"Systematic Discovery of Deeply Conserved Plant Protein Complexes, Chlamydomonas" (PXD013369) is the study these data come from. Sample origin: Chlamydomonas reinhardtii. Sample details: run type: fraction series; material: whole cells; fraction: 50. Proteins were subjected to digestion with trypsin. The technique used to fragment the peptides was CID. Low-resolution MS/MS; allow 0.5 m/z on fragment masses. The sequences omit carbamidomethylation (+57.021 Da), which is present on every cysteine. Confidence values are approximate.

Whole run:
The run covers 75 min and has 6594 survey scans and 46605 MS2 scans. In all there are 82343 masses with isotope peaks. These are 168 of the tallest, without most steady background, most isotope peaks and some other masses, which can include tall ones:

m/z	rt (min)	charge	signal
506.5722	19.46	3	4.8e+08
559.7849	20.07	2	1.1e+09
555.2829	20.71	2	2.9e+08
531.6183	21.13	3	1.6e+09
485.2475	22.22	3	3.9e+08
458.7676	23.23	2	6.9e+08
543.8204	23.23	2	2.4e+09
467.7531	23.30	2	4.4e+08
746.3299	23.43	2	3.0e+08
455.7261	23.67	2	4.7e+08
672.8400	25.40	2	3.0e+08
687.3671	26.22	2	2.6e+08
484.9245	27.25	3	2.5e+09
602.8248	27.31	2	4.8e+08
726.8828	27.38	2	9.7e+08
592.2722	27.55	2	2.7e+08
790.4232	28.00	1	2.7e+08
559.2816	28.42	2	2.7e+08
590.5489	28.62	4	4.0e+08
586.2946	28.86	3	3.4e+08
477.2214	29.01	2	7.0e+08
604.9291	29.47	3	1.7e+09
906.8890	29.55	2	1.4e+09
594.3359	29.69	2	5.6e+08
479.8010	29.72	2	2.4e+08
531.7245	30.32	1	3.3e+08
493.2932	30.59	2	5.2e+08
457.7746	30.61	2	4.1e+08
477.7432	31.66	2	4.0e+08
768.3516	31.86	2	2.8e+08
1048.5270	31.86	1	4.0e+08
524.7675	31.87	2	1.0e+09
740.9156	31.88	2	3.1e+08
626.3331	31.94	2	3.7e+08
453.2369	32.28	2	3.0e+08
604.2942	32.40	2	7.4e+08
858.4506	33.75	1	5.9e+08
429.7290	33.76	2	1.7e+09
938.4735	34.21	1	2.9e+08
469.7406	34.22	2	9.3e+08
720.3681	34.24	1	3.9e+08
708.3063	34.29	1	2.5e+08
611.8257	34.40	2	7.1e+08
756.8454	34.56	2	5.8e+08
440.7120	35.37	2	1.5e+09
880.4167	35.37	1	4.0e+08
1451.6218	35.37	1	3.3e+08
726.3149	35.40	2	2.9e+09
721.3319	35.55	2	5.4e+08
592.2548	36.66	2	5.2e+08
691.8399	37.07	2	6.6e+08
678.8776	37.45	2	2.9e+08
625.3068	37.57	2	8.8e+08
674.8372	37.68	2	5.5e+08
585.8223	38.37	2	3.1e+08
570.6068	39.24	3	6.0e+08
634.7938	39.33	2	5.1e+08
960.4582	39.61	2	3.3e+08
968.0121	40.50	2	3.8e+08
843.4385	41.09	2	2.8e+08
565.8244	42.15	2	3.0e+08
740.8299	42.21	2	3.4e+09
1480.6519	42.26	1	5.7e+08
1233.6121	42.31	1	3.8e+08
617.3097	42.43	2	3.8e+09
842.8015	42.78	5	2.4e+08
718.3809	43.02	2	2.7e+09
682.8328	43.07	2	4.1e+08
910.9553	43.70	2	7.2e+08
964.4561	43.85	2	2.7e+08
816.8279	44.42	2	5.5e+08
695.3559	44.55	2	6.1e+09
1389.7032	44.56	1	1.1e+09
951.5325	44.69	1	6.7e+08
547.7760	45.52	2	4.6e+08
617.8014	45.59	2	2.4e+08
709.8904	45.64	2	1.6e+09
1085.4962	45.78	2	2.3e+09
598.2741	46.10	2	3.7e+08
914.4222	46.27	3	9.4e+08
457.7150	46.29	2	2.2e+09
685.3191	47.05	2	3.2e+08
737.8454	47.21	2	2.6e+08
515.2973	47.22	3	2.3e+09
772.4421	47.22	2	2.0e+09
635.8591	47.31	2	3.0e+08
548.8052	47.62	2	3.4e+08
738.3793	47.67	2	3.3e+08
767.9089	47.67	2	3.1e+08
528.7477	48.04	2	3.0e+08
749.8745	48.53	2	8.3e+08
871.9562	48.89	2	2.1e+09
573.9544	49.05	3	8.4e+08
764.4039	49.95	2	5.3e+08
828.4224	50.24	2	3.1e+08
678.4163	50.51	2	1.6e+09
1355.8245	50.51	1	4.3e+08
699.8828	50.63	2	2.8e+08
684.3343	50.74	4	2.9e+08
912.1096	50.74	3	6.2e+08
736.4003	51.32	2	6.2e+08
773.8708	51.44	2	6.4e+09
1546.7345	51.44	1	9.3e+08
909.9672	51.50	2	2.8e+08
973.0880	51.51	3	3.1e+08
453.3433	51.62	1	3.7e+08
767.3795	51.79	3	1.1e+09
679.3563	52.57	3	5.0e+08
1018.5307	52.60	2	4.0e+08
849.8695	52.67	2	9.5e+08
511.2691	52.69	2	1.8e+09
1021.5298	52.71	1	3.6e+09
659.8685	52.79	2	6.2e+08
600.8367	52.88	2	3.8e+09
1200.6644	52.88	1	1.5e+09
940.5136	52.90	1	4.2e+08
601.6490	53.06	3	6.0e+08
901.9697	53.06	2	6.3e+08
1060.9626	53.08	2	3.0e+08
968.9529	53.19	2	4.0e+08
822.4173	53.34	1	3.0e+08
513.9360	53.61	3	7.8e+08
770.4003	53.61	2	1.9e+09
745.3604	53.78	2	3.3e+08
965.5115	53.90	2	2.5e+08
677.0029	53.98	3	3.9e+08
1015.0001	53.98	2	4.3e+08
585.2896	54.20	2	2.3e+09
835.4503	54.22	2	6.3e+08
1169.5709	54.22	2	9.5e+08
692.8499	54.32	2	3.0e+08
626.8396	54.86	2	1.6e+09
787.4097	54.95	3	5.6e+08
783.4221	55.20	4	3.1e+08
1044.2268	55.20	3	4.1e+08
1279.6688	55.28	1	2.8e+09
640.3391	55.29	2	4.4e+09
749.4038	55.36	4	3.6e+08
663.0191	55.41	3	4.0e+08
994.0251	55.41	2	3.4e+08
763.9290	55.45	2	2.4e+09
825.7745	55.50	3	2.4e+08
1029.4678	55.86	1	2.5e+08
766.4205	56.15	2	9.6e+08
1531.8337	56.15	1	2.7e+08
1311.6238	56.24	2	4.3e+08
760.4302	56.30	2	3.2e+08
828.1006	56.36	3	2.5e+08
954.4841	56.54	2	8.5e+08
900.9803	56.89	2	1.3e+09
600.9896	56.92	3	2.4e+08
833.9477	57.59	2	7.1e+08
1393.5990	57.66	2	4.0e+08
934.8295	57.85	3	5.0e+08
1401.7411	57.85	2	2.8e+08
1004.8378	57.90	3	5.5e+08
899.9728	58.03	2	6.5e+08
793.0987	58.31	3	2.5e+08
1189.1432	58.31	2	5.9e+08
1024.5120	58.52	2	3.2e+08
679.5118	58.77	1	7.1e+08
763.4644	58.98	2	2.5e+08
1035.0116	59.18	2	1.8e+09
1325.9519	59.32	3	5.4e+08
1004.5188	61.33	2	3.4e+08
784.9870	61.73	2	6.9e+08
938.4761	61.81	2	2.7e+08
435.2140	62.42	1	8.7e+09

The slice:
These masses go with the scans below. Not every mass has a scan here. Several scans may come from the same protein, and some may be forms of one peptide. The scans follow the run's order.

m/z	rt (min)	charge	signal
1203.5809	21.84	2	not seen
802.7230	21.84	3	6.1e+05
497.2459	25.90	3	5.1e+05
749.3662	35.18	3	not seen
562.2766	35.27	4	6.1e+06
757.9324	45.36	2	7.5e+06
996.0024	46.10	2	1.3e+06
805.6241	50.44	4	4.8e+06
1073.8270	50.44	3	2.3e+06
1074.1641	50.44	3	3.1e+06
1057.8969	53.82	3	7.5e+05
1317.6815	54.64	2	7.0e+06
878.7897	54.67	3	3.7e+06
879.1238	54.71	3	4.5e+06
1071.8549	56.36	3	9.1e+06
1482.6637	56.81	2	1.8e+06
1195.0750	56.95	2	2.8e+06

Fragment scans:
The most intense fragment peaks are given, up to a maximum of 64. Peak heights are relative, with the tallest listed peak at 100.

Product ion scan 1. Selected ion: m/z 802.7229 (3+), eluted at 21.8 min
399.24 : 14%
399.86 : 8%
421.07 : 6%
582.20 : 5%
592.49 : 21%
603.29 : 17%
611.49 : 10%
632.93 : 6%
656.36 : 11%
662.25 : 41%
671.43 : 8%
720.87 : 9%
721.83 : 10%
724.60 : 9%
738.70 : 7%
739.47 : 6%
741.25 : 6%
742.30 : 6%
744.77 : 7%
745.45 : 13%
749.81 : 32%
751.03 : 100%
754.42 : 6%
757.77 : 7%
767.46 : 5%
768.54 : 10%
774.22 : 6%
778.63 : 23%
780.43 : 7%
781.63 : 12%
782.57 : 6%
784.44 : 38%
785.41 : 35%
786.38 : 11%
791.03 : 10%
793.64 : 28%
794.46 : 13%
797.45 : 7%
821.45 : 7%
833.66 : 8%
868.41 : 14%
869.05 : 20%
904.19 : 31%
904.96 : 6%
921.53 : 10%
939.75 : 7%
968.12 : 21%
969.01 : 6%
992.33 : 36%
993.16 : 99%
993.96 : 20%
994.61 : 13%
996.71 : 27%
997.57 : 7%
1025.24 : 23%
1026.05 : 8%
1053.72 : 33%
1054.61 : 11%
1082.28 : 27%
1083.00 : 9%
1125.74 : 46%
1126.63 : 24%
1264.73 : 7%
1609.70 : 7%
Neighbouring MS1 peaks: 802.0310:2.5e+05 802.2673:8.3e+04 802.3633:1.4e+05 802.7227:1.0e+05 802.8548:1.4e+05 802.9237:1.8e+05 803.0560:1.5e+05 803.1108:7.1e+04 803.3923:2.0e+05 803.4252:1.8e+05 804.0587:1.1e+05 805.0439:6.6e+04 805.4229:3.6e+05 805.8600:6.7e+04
Peak labels: 751.03: y24^3; 1125.74: y24^2; 1053.72: y22^2; 904.19: y17^2; 1082.28: y23^2; 996.71: y20^2 or y9; 1025.24: y21^2; 968.12: y19^2; 603.29: y5; 399.24: y7^2; 868.41: y16^2; 611.49: y11^2; 721.83: y23^3; 768.54: y14^2; 671.43: b10; 1609.70: b19; 780.43: y7-NH3; 939.75: y18^2; 797.45: y7; 742.30: b11; 741.25: b18^2; 582.20: b9-H2O
Assignment: GVSGGGGGAAAEAQDQPAQPPPPPHR
How sure: 99%
Protein: Uncharacterized protein (CHLRE_06g291050v5, A0A2K3DQ94)

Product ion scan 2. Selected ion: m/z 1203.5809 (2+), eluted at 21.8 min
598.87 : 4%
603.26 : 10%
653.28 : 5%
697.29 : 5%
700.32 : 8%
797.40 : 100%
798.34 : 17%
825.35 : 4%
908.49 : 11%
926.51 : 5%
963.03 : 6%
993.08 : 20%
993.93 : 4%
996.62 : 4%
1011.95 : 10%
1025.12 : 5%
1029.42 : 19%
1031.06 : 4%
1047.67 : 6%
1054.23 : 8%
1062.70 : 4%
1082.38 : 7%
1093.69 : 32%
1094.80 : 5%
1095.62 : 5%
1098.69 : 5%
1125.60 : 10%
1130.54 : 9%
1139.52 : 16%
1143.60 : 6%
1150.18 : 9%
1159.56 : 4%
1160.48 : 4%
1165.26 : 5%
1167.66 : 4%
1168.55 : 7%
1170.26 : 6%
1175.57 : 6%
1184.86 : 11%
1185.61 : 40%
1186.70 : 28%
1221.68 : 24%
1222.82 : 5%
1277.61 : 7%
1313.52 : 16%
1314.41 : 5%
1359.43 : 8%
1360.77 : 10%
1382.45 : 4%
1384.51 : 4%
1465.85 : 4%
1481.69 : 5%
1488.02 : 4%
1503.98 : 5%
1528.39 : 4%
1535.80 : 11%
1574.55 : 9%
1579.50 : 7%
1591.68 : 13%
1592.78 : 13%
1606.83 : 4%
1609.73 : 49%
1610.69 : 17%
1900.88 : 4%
The same neutral mass as scan 1, at another charge and at about the same time. Recurring here: that scan's b19, y5, y7, y21^2 and y24^2.
Peak labels: 797.40: y7; 1609.73: b19; 1185.61: b15; 1093.69: y10; 1186.70: b15+i; 1221.68: y11; 1610.69: b19+i; 798.34: y7+i; 1313.52: b16; 1591.68: b19-H2O; 1535.80: y14; 908.49: y8-NH3; 1125.60: y24^2; 603.26: y5; 700.32: y6; 1168.55: b15-NH3; 1481.69: b18; 1025.12: y21^2; 1314.41: b16+i; 653.28: b10-H2O; 1094.80: y10+i; 1222.82: y11+i; 996.62: y9; 1167.66: b15-H2O; 1900.88: b22
Assignment: GVSGGGGGAAAEAQDQPAQPPPPPHR
How sure: 99%
Protein: Uncharacterized protein (CHLRE_06g291050v5, A0A2K3DQ94)

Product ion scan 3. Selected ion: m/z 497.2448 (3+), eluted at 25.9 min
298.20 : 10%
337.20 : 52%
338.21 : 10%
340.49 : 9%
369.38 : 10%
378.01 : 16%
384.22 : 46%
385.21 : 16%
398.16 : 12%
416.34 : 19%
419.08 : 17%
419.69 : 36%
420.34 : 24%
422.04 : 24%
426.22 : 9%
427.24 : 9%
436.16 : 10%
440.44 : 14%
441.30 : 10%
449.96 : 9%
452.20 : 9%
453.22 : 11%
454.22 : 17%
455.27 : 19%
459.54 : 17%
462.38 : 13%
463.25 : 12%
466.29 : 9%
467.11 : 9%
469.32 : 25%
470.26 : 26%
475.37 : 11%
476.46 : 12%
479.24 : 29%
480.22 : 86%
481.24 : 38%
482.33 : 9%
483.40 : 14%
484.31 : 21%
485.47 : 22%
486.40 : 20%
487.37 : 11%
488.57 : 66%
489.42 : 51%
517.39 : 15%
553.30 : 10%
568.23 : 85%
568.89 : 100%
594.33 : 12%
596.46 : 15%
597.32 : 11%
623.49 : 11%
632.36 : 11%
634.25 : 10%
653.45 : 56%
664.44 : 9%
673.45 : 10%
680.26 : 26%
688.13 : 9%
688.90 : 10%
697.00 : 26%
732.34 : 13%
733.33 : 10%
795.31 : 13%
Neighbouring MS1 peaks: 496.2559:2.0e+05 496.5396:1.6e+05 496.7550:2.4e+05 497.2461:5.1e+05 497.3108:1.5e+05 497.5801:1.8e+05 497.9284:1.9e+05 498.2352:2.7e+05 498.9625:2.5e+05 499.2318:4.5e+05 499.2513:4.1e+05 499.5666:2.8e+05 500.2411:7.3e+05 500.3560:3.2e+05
Peak labels: -
Assignment: not identified

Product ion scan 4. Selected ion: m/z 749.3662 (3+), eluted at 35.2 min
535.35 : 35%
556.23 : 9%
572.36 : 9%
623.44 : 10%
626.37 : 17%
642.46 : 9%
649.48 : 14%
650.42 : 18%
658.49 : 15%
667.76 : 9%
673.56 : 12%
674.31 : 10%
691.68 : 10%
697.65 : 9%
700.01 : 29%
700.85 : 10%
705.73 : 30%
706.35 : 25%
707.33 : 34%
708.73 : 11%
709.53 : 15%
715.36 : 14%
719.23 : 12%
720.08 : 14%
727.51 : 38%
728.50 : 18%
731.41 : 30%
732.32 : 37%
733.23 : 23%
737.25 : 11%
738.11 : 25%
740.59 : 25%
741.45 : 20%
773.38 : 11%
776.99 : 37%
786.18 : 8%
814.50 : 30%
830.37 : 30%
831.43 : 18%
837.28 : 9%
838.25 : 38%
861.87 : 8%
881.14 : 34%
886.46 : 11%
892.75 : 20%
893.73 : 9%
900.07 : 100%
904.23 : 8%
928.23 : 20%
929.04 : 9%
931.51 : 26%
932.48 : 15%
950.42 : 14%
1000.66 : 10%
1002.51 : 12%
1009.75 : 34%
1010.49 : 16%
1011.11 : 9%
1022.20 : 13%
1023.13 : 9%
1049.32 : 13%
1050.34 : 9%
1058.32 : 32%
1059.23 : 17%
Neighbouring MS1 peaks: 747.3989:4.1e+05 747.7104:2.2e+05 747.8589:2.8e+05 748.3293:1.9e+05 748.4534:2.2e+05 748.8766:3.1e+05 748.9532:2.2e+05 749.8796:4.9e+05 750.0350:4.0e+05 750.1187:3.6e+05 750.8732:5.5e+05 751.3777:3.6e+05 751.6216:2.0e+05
Peak labels: 1009.75: y20^2; 1058.32: y21^2; 830.37: y8; 931.51: y9; 892.75: y18^2; 928.23: y19^2; 831.43: y8+i; 626.37: y6; 658.49: b13^2; 932.48: y9+i; 1022.20: b20^2; 1002.51: y10; 773.38: y7 or b7; 572.36: b11^2; 786.18: y16^2
Assignment: MPYAGRPPMAATATGFGEVHGK
How sure: 99%
Protein: 2-oxoglutarate dehydrogenase, mitochondrial (CHLRE_12g537200v5, A0A2K3D581)

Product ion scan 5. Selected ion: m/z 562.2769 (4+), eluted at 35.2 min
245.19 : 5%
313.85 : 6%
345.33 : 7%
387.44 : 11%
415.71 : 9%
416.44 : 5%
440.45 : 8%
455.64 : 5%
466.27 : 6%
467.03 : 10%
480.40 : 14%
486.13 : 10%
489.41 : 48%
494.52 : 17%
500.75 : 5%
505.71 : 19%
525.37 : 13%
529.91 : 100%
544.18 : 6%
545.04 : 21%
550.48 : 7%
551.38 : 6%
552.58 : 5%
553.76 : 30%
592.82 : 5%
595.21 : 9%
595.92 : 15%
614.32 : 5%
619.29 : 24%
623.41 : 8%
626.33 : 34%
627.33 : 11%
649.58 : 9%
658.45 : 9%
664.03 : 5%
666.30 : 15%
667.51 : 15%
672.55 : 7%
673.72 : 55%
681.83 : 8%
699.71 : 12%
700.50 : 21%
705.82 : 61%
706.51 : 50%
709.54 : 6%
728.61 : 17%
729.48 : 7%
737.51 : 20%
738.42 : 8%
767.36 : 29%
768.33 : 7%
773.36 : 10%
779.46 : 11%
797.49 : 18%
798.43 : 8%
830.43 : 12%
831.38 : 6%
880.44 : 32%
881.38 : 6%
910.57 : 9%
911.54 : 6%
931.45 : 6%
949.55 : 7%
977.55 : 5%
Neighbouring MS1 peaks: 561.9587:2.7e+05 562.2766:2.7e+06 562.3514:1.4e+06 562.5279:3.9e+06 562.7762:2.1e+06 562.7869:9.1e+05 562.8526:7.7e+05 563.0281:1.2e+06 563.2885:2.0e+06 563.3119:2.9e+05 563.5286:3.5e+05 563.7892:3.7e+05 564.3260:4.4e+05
The same neutral mass as scan 4, at another charge and at about the same time. Shared peaks include scan 4's y6, y8 and y9.
Peak labels: 705.82: y21^3; 673.72: y20^3; 626.33: y6; 619.29: y19^3; 737.51: b15^2 or y15^2; 830.43: y8; 387.44: b7^2 or y7^2; 627.33: y6+i; 773.36: y7 or b7; 658.45: b13^2 or b6-H2O; 681.83: b20^3; 440.45: y4; 313.85: y6^2; 831.38: y8+i; 931.45: y9; 466.27: y9^2
Assignment: MPYAGRPPMAATATGFGEVHGK
How sure: 99%
Protein: 2-oxoglutarate dehydrogenase, mitochondrial (CHLRE_12g537200v5, A0A2K3D581)

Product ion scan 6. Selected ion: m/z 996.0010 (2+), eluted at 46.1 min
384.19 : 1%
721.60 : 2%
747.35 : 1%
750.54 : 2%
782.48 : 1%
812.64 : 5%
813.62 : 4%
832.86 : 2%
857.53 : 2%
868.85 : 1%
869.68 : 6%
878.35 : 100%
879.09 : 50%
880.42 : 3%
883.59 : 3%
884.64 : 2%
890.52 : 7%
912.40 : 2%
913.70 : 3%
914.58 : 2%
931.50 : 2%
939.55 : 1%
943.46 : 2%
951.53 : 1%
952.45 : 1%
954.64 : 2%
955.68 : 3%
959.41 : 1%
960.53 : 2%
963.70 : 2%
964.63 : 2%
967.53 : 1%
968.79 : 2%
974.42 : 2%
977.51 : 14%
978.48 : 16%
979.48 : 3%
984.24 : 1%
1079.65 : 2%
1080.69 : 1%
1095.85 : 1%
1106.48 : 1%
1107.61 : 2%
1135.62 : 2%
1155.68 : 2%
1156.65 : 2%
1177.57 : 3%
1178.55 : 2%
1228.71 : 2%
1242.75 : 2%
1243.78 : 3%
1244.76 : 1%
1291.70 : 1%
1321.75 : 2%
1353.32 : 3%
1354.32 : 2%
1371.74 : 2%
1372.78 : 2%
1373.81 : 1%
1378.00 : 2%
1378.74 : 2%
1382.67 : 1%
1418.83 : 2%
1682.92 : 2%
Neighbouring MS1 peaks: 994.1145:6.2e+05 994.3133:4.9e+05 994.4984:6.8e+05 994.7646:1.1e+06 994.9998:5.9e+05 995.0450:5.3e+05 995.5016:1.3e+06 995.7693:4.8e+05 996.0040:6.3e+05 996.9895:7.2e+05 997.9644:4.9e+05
Peak labels: 878.35: y20^2; 812.64: y8; 913.70: y21^2; 1177.57: b14; 883.59: y9; 1242.75: y14; 1178.55: b14+i; 1155.68: y13
Assignment: YAPGGGDESGGSAAPLLLASAK picked at isotope +2
How sure: 90%
Protein: Uncharacterized protein (CHLRE_06g291050v5, A0A2K3DQ94)

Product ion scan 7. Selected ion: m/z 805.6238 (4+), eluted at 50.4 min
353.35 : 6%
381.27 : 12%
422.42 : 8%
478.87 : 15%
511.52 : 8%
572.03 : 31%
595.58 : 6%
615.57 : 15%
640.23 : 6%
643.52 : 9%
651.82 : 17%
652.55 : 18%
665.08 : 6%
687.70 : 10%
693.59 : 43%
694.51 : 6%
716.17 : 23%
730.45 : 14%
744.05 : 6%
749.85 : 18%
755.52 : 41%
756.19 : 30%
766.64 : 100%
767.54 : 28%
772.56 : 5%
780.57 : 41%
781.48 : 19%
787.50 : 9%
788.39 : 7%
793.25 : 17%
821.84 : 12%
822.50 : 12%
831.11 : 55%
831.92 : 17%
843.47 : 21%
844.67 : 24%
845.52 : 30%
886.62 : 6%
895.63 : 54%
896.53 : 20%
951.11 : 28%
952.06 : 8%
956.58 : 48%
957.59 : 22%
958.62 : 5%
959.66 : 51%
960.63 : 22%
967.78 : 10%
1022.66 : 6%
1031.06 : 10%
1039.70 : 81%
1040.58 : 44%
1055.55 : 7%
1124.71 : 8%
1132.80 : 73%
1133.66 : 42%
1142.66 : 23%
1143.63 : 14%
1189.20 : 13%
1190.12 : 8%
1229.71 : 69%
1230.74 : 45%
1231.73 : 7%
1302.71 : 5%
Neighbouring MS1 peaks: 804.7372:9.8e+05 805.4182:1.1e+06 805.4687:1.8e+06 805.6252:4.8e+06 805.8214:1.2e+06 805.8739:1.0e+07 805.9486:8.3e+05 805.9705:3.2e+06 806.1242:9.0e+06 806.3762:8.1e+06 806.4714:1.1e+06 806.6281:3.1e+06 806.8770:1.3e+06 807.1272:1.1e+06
Peak labels: 766.64: y13^2; 1039.70: y17^2; 1132.80: y18^2; 831.11: y14^2; 895.63: y15^2; 959.66: y16^2; 956.58: b8; 693.59: y17^3; 780.57: b12^2; 755.52: y18^3; 572.03: b9^2; 1142.66: b9; 716.17: b11^2; 957.59: b8+i; 843.47: b7; 651.82: b10^2; 793.25: y19^3; 478.87: b8^2; 730.45: b6; 1143.63: b9+i; 1189.20: y19^2; 967.78: y24^3; 422.42: b7^2; 511.52: y13^3; 1124.71: b9-H2O; 886.62: y15-H2O^2; 640.23: y16^3; 595.58: y10^2; 1302.71: b10
Assignment: RYPNAQLLWCQEEPMNMGAYMHVQPR
How sure: 99%
Protein: 2-oxoglutarate dehydrogenase, mitochondrial (CHLRE_12g537200v5, A0A2K3D581)

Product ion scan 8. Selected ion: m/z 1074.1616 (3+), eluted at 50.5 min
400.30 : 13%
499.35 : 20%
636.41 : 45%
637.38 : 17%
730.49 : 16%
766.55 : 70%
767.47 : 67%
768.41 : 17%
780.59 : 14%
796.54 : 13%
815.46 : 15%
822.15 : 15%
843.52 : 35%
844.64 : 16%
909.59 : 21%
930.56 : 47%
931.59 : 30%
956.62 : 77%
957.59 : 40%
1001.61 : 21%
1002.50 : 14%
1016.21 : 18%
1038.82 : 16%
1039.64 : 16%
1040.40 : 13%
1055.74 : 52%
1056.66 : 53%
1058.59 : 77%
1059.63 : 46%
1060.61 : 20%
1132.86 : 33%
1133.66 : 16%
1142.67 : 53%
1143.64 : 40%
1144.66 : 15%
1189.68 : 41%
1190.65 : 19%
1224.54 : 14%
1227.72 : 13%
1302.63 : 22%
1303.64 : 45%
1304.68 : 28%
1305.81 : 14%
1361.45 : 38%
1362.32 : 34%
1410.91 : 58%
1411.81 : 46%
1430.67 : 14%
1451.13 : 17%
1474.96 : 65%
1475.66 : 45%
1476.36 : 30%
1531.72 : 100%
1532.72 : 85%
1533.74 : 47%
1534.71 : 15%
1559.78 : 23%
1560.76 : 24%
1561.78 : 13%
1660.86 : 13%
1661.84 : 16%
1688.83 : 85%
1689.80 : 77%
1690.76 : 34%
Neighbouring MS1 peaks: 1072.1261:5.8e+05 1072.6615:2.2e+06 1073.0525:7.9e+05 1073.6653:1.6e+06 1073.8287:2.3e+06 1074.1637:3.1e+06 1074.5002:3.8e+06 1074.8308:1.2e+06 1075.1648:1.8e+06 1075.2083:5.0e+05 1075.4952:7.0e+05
Against scan 7, this peptide measures about 1.00 Da heavier. Shared peaks include scan 7's b6, b7, b8, b9, b10, b12^2 and y18^2.
Peak labels: 1688.83: b13; 1058.59: y9; 956.62: b8; 1689.80: b13+i; 767.47: y6; 1142.67: b9; 930.56: y7; 1059.63: y9+i; 636.41: y5; 1189.68: y10 or y19^2; 1143.64: b9+i; 957.59: b8+i; 1361.45: b22^2; 843.52: b7; 1132.86: y18^2; 931.59: y7+i; 1304.68: y11; 1560.76: b12+i; 1559.78: b12; 1302.63: b10; 1001.61: y8; 499.35: y4; 1451.13: y24^2; 768.41: y6+i; 637.38: y5+i; 1661.84: y14; 730.49: b6; 844.64: b7+i; 780.59: b12^2; 1002.50: y8+i; 1305.81: y11+i; 1430.67: b11; 1227.72: b20^2; 400.30: y3
Assignment: RYPNAQLLWCQEEPMN(deam)MGAYMHVQPR
How sure: 55%
Not ruled out: RYPNAQLLWCQEEPMNMGAYMHVQPR picked at isotope +1 (confidence 35%)
Protein: 2-oxoglutarate dehydrogenase, mitochondrial (CHLRE_12g537200v5, A0A2K3D581)

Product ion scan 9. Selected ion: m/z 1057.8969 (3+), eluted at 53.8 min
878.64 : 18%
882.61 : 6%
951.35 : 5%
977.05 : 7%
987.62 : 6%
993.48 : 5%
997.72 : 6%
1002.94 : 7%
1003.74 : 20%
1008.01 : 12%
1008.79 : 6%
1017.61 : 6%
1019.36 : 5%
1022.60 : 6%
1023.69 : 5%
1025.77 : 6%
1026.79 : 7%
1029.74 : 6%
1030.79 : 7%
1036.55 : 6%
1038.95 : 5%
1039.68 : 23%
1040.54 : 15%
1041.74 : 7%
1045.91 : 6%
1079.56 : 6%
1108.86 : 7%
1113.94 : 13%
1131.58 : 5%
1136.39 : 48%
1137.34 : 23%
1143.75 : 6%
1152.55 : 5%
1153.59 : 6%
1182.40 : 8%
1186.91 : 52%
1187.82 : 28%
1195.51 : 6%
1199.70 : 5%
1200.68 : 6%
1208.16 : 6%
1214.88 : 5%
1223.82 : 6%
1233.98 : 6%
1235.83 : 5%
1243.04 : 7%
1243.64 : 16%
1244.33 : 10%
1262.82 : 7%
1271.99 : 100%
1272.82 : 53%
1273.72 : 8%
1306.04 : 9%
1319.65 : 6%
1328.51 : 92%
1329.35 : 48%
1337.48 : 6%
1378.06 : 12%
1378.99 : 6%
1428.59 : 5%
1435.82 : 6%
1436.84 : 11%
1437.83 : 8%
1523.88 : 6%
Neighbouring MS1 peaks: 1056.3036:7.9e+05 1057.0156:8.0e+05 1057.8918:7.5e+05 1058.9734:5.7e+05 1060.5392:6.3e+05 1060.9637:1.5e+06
Peak labels: 1271.99: y23^2; 1328.51: y24^2; 1186.91: y21^2; 1136.39: y20^2; 878.64: y15-H2O^2; 1243.64: y22^2; 1378.06: y25^2; 1244.33: b24^2; 1143.75: y10
Assignment: VDTTVLGLTPEEAAEKPYIASMGIYVFKK picked at isotope +1
How sure: 90%
Protein: Glucose-1-phosphate adenylyltransferase (CHLRE_13g567950v5, A0A2K3CZF3)

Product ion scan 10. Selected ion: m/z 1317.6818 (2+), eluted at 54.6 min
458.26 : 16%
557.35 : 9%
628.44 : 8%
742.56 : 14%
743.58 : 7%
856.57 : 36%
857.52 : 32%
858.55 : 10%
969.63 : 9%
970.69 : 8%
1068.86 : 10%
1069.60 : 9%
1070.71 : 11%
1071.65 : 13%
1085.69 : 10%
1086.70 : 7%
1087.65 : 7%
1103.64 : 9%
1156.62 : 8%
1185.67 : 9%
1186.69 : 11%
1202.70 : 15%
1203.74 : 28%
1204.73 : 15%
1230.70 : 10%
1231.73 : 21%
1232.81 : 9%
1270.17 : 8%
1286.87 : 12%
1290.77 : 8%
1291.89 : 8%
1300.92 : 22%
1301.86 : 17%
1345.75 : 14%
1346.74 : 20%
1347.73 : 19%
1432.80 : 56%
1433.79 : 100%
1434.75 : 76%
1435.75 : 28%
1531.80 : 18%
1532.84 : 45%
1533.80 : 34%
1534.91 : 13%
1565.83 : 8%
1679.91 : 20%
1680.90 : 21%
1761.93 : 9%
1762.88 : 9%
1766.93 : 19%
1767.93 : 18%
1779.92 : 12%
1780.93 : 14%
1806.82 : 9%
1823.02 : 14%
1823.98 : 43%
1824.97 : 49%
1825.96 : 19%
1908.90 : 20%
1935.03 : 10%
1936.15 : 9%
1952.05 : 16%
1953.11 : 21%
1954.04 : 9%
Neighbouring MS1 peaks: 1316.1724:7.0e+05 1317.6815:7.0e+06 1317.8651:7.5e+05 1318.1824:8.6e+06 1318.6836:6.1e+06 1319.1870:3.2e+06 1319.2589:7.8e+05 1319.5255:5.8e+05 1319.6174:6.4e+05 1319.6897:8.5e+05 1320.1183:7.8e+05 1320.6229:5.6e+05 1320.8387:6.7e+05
Peak labels: 1432.80: y13; 856.57: y8; 1531.80: y14; 458.26: y4; 1202.70: b12; 742.56: y7; 1345.75: y12; 1823.02: y17; 1070.71: y10; 1230.70: y11; 1085.69: b11-H2O; 969.63: y9; 1762.88: b17-NH3+i; 1185.67: b12-NH3; 1103.64: b11; 557.35: y5; 1761.93: b17-NH3; 628.44: y6; 743.58: y7+i
Assignment: VTDAIIAQGSFVSDCTINNAVIGIR
How sure: 99%
Protein: Glucose-1-phosphate adenylyltransferase (CHLRE_13g567950v5, A0A2K3CZF3)

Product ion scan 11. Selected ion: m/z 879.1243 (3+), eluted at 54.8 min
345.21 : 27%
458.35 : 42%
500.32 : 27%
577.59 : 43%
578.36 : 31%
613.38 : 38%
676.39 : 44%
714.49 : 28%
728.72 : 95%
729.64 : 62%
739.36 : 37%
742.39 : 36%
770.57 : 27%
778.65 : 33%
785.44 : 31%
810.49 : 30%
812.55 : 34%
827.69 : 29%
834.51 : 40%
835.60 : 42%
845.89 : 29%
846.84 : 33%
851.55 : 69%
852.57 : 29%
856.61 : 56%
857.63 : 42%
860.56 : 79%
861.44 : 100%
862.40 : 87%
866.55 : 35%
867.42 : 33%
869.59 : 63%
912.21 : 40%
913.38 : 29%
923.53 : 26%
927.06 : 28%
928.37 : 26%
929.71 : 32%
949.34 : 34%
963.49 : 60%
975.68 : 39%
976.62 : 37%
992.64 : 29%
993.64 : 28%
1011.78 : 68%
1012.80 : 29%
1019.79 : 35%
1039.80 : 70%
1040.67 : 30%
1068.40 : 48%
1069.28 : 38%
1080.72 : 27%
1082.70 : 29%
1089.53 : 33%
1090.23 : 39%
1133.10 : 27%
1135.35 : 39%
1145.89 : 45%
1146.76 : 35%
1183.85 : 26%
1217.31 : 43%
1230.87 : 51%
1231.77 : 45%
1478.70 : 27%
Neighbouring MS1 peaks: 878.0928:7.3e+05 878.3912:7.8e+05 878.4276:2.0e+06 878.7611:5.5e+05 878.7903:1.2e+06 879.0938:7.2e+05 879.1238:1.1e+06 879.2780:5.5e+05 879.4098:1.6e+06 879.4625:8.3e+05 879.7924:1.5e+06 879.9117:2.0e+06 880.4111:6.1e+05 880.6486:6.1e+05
Peak labels: 1039.80: b20^2; 1011.78: y19^2; 869.59: b9; 856.61: y8; 1230.87: y11 or b24^2; 1068.40: y20^2; 1145.89: b22^2; 458.35: y4; 912.21: y17^2; 613.38: b6; 742.39: y7; 812.55: b8; 1089.53: b21^2; 500.32: b5; 345.21: y3
Assignment: VTDAIIAQGSFVSDCTINNAVIGIR picked at isotope +1
How sure: 75%
Not ruled out: VTDAIIAQGSFVSDCTIN(deam)NAVIGIR (confidence 15%)
The extra dalton could be deamidation or an isotope peak.
Protein: Glucose-1-phosphate adenylyltransferase (CHLRE_13g567950v5, A0A2K3CZF3)

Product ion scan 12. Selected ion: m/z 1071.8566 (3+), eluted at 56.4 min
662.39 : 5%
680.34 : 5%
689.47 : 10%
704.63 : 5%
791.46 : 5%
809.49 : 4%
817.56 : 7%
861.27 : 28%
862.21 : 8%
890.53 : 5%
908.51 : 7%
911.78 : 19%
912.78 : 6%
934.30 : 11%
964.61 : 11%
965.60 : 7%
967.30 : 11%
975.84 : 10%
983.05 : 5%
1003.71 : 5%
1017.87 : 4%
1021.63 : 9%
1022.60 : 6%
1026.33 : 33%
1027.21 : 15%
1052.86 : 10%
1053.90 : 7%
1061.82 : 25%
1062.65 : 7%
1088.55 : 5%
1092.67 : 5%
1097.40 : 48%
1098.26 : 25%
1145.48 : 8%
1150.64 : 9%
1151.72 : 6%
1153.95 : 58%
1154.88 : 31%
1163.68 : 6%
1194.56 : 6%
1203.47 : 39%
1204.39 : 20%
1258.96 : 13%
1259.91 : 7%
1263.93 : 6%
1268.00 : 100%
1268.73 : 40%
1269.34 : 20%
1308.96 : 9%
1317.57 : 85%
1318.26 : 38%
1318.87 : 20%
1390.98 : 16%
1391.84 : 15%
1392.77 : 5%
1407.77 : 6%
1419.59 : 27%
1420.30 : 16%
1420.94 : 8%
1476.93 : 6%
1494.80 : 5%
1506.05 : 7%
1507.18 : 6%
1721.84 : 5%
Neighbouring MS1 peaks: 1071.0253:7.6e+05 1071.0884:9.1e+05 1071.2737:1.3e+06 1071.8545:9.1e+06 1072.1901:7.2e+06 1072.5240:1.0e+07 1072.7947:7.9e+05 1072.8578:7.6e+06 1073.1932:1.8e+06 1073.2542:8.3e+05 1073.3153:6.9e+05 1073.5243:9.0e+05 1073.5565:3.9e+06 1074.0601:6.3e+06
Peak labels: 1268.00: y23^2; 1317.57: y24^2; 1153.95: y21^2; 1097.40: y20^2; 1203.47: y22^2; 1026.33: y18^2; 861.27: y15^2; 1419.59: y26^2; 1061.82: y19^2; 911.78: y16^2; 1390.98: y25^2; 964.61: y9; 689.47: y7; 975.84: y17^2; 1021.63: b10; 1150.64: y10; 817.56: y8; 908.51: b9; 965.60: y9+i; 1151.72: y10+i; 1163.68: b12; 1022.60: b10+i; 1407.77: y12; 1476.93: y27^2; 704.63: y12^2; 890.53: b9-H2O; 791.46: b8-H2O; 662.39: b7-H2O; 680.34: b7; 1092.67: b11; 809.49: b8
Assignment: FGGDGFVEVLAATQTPTDKEWFQGTADAVR
How sure: 99%
Protein: Glucose-1-phosphate adenylyltransferase (CHLRE_13g567950v5, A0A2K3CZF3)

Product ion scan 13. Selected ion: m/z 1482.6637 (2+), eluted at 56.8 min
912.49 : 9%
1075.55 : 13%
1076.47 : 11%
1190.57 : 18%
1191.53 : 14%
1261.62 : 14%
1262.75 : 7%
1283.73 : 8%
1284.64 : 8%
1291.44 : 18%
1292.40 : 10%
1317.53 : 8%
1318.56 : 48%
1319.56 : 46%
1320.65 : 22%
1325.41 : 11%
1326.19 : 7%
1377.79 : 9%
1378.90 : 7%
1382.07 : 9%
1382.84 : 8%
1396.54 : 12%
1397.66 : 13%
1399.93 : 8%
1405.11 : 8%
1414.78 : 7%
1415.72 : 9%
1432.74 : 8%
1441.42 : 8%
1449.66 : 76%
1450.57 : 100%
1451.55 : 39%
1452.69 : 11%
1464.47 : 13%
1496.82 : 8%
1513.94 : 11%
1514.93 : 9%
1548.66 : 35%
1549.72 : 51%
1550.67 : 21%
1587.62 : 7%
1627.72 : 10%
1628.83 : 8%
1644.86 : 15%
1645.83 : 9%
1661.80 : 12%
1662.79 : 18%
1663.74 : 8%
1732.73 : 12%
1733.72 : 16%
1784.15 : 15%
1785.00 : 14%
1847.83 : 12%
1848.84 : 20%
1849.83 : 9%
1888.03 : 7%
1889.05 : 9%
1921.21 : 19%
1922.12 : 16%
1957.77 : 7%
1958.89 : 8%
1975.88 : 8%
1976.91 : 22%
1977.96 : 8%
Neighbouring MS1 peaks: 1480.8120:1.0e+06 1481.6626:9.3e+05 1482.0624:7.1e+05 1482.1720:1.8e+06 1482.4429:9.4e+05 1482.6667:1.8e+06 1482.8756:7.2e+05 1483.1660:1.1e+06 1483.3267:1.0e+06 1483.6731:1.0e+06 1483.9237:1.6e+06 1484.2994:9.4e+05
Peak labels: 1449.66: y12; 1318.56: y11; 1319.56: y11+i; 1548.66: y13; 1190.57: y9; 1644.86: b15; 1191.53: y9+i; 1261.62: y10; 1397.66: b13-NH3; 1075.55: y8; 1661.80: y14; 1847.83: y16; 1732.73: y15; 1325.41: y23^2; 1513.94: b14; 1889.05: b18+i; 912.49: y7; 1645.83: b15+i; 1514.93: b14+i; 1496.82: b14-NH3; 1283.73: b12-H2O; 1975.88: y17; 1957.77: y17-H2O; 1262.75: y10+i; 1888.03: b18; 1414.78: b13
Assignment: SIIGQNCTIQDALVMGADYYESDDQR picked at isotope +2
How sure: 55%
Not ruled out: SIIGQN(deam)CTIQDALVMGADYYESDDQR picked at isotope +1 (confidence 30%); SIIGQ(deam)NCTIQDALVMGADYYESDDQR picked at isotope +1 (confidence 5%)
The extra dalton could be deamidation or an isotope peak.
Protein: Glucose-1-phosphate adenylyltransferase (CHLRE_13g567950v5, A0A2K3CZF3)

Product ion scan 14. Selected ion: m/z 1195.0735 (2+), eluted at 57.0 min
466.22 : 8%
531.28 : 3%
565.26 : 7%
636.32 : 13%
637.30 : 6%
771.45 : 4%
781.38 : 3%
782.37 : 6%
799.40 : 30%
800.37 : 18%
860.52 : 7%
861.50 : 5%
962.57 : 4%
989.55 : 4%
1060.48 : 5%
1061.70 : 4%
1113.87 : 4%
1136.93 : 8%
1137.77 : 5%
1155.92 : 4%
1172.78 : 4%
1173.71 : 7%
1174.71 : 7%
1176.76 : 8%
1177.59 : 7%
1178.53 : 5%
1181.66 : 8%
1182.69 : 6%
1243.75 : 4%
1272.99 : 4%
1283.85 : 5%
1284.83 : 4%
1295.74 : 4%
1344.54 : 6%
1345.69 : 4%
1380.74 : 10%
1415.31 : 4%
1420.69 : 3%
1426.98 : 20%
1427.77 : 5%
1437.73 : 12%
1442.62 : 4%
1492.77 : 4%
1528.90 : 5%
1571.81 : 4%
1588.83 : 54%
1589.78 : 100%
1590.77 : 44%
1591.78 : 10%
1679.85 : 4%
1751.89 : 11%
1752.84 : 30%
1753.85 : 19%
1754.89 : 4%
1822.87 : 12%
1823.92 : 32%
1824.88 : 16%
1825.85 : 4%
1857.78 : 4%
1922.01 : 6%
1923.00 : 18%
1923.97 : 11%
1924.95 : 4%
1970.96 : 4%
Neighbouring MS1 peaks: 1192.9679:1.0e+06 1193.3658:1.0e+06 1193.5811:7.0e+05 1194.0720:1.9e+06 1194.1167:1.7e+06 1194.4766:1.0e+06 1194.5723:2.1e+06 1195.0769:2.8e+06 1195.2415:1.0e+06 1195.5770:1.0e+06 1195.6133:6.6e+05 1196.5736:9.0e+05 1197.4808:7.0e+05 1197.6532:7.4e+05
Peak labels: 1588.83: y13; 799.40: b7; 800.37: b7+i; 636.32: b6; 1822.87: y15; 1751.89: y14; 1136.93: y19^2; 466.22: b4; 1181.66: y10; 565.26: b5; 782.37: b7-NH3; 1922.01: y16; 637.30: b6+i; 1182.69: y10+i; 1344.54: y11; 1345.69: y11+i; 771.45: a7; 1571.81: y13-NH3; 531.28: y5; 781.38: b7-H2O
Assignment: DHNVVAYPFYGYWEDIGTIK picked at isotope +2
How sure: 90%
Protein: Glucose-1-phosphate adenylyltransferase (CHLRE_13g567950v5, A0A2K3CZF3)

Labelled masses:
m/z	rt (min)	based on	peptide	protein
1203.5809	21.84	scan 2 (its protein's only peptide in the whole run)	GVSGGGGGAAAEAQDQPAQPPPPPHR	Uncharacterized protein (A0A2K3DQ94) (rests on one peptide)
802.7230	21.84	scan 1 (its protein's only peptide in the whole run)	GVSGGGGGAAAEAQDQPAQPPPPPHR	Uncharacterized protein (A0A2K3DQ94) (rests on one peptide)
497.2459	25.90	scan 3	no label	-
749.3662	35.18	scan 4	MPYAGRPPMAATATGFGEVHGK	2-oxoglutarate dehydrogenase, mitochondrial (A0A2K3D581)
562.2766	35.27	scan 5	MPYAGRPPMAATATGFGEVHGK	2-oxoglutarate dehydrogenase, mitochondrial (A0A2K3D581)
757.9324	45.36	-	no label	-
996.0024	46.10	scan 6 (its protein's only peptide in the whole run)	YAPGGGDESGGSAAPLLLASAK picked at isotope +2	Uncharacterized protein (A0A2K3DQ94) (rests on one peptide)
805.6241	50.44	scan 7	RYPNAQLLWCQEEPMNMGAYMHVQPR	2-oxoglutarate dehydrogenase, mitochondrial (A0A2K3D581)
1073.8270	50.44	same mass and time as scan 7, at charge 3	RYPNAQLLWCQEEPMNMGAYMHVQPR	2-oxoglutarate dehydrogenase, mitochondrial (A0A2K3D581)
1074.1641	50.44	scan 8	RYPNAQLLWCQEEPMN(deam)MGAYMHVQPR (modification uncertain)	2-oxoglutarate dehydrogenase, mitochondrial (A0A2K3D581)
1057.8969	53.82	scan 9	VDTTVLGLTPEEAAEKPYIASMGIYVFKK picked at isotope +1	Glucose-1-phosphate adenylyltransferase (A0A2K3CZF3)
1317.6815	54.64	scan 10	VTDAIIAQGSFVSDCTINNAVIGIR	Glucose-1-phosphate adenylyltransferase (A0A2K3CZF3)
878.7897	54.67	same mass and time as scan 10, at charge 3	VTDAIIAQGSFVSDCTINNAVIGIR	Glucose-1-phosphate adenylyltransferase (A0A2K3CZF3)
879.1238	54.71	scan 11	VTDAIIAQGSFVSDCTINNAVIGIR picked at isotope +1 (uncertain)	Glucose-1-phosphate adenylyltransferase (A0A2K3CZF3)
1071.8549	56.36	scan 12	FGGDGFVEVLAATQTPTDKEWFQGTADAVR	Glucose-1-phosphate adenylyltransferase (A0A2K3CZF3)
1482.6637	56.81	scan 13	SIIGQNCTIQDALVMGADYYESDDQR picked at isotope +2 (uncertain)	Glucose-1-phosphate adenylyltransferase (A0A2K3CZF3)
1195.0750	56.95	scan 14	DHNVVAYPFYGYWEDIGTIK picked at isotope +2	Glucose-1-phosphate adenylyltransferase (A0A2K3CZF3)

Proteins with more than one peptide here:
- Scans 1, 2 and 6: 2 peptides of Uncharacterized protein (CHLRE_06g291050v5, A0A2K3DQ94). These scans cover residues 745-766 and 915-940 of its 1383 residues.
- Scans 4, 5, 7 and 8: 2 peptides of 2-oxoglutarate dehydrogenase, mitochondrial (CHLRE_12g537200v5, A0A2K3D581). These scans cover residues 962-987 and 1003-1024 of its 1042 residues.
- Scans 9, 10, 11, 12, 13 and 14: 5 peptides of Glucose-1-phosphate adenylyltransferase (CHLRE_13g567950v5, A0A2K3CZF3). These scans cover residues 155-184, 272-300, 328-347 and 389-439 of its 512 residues.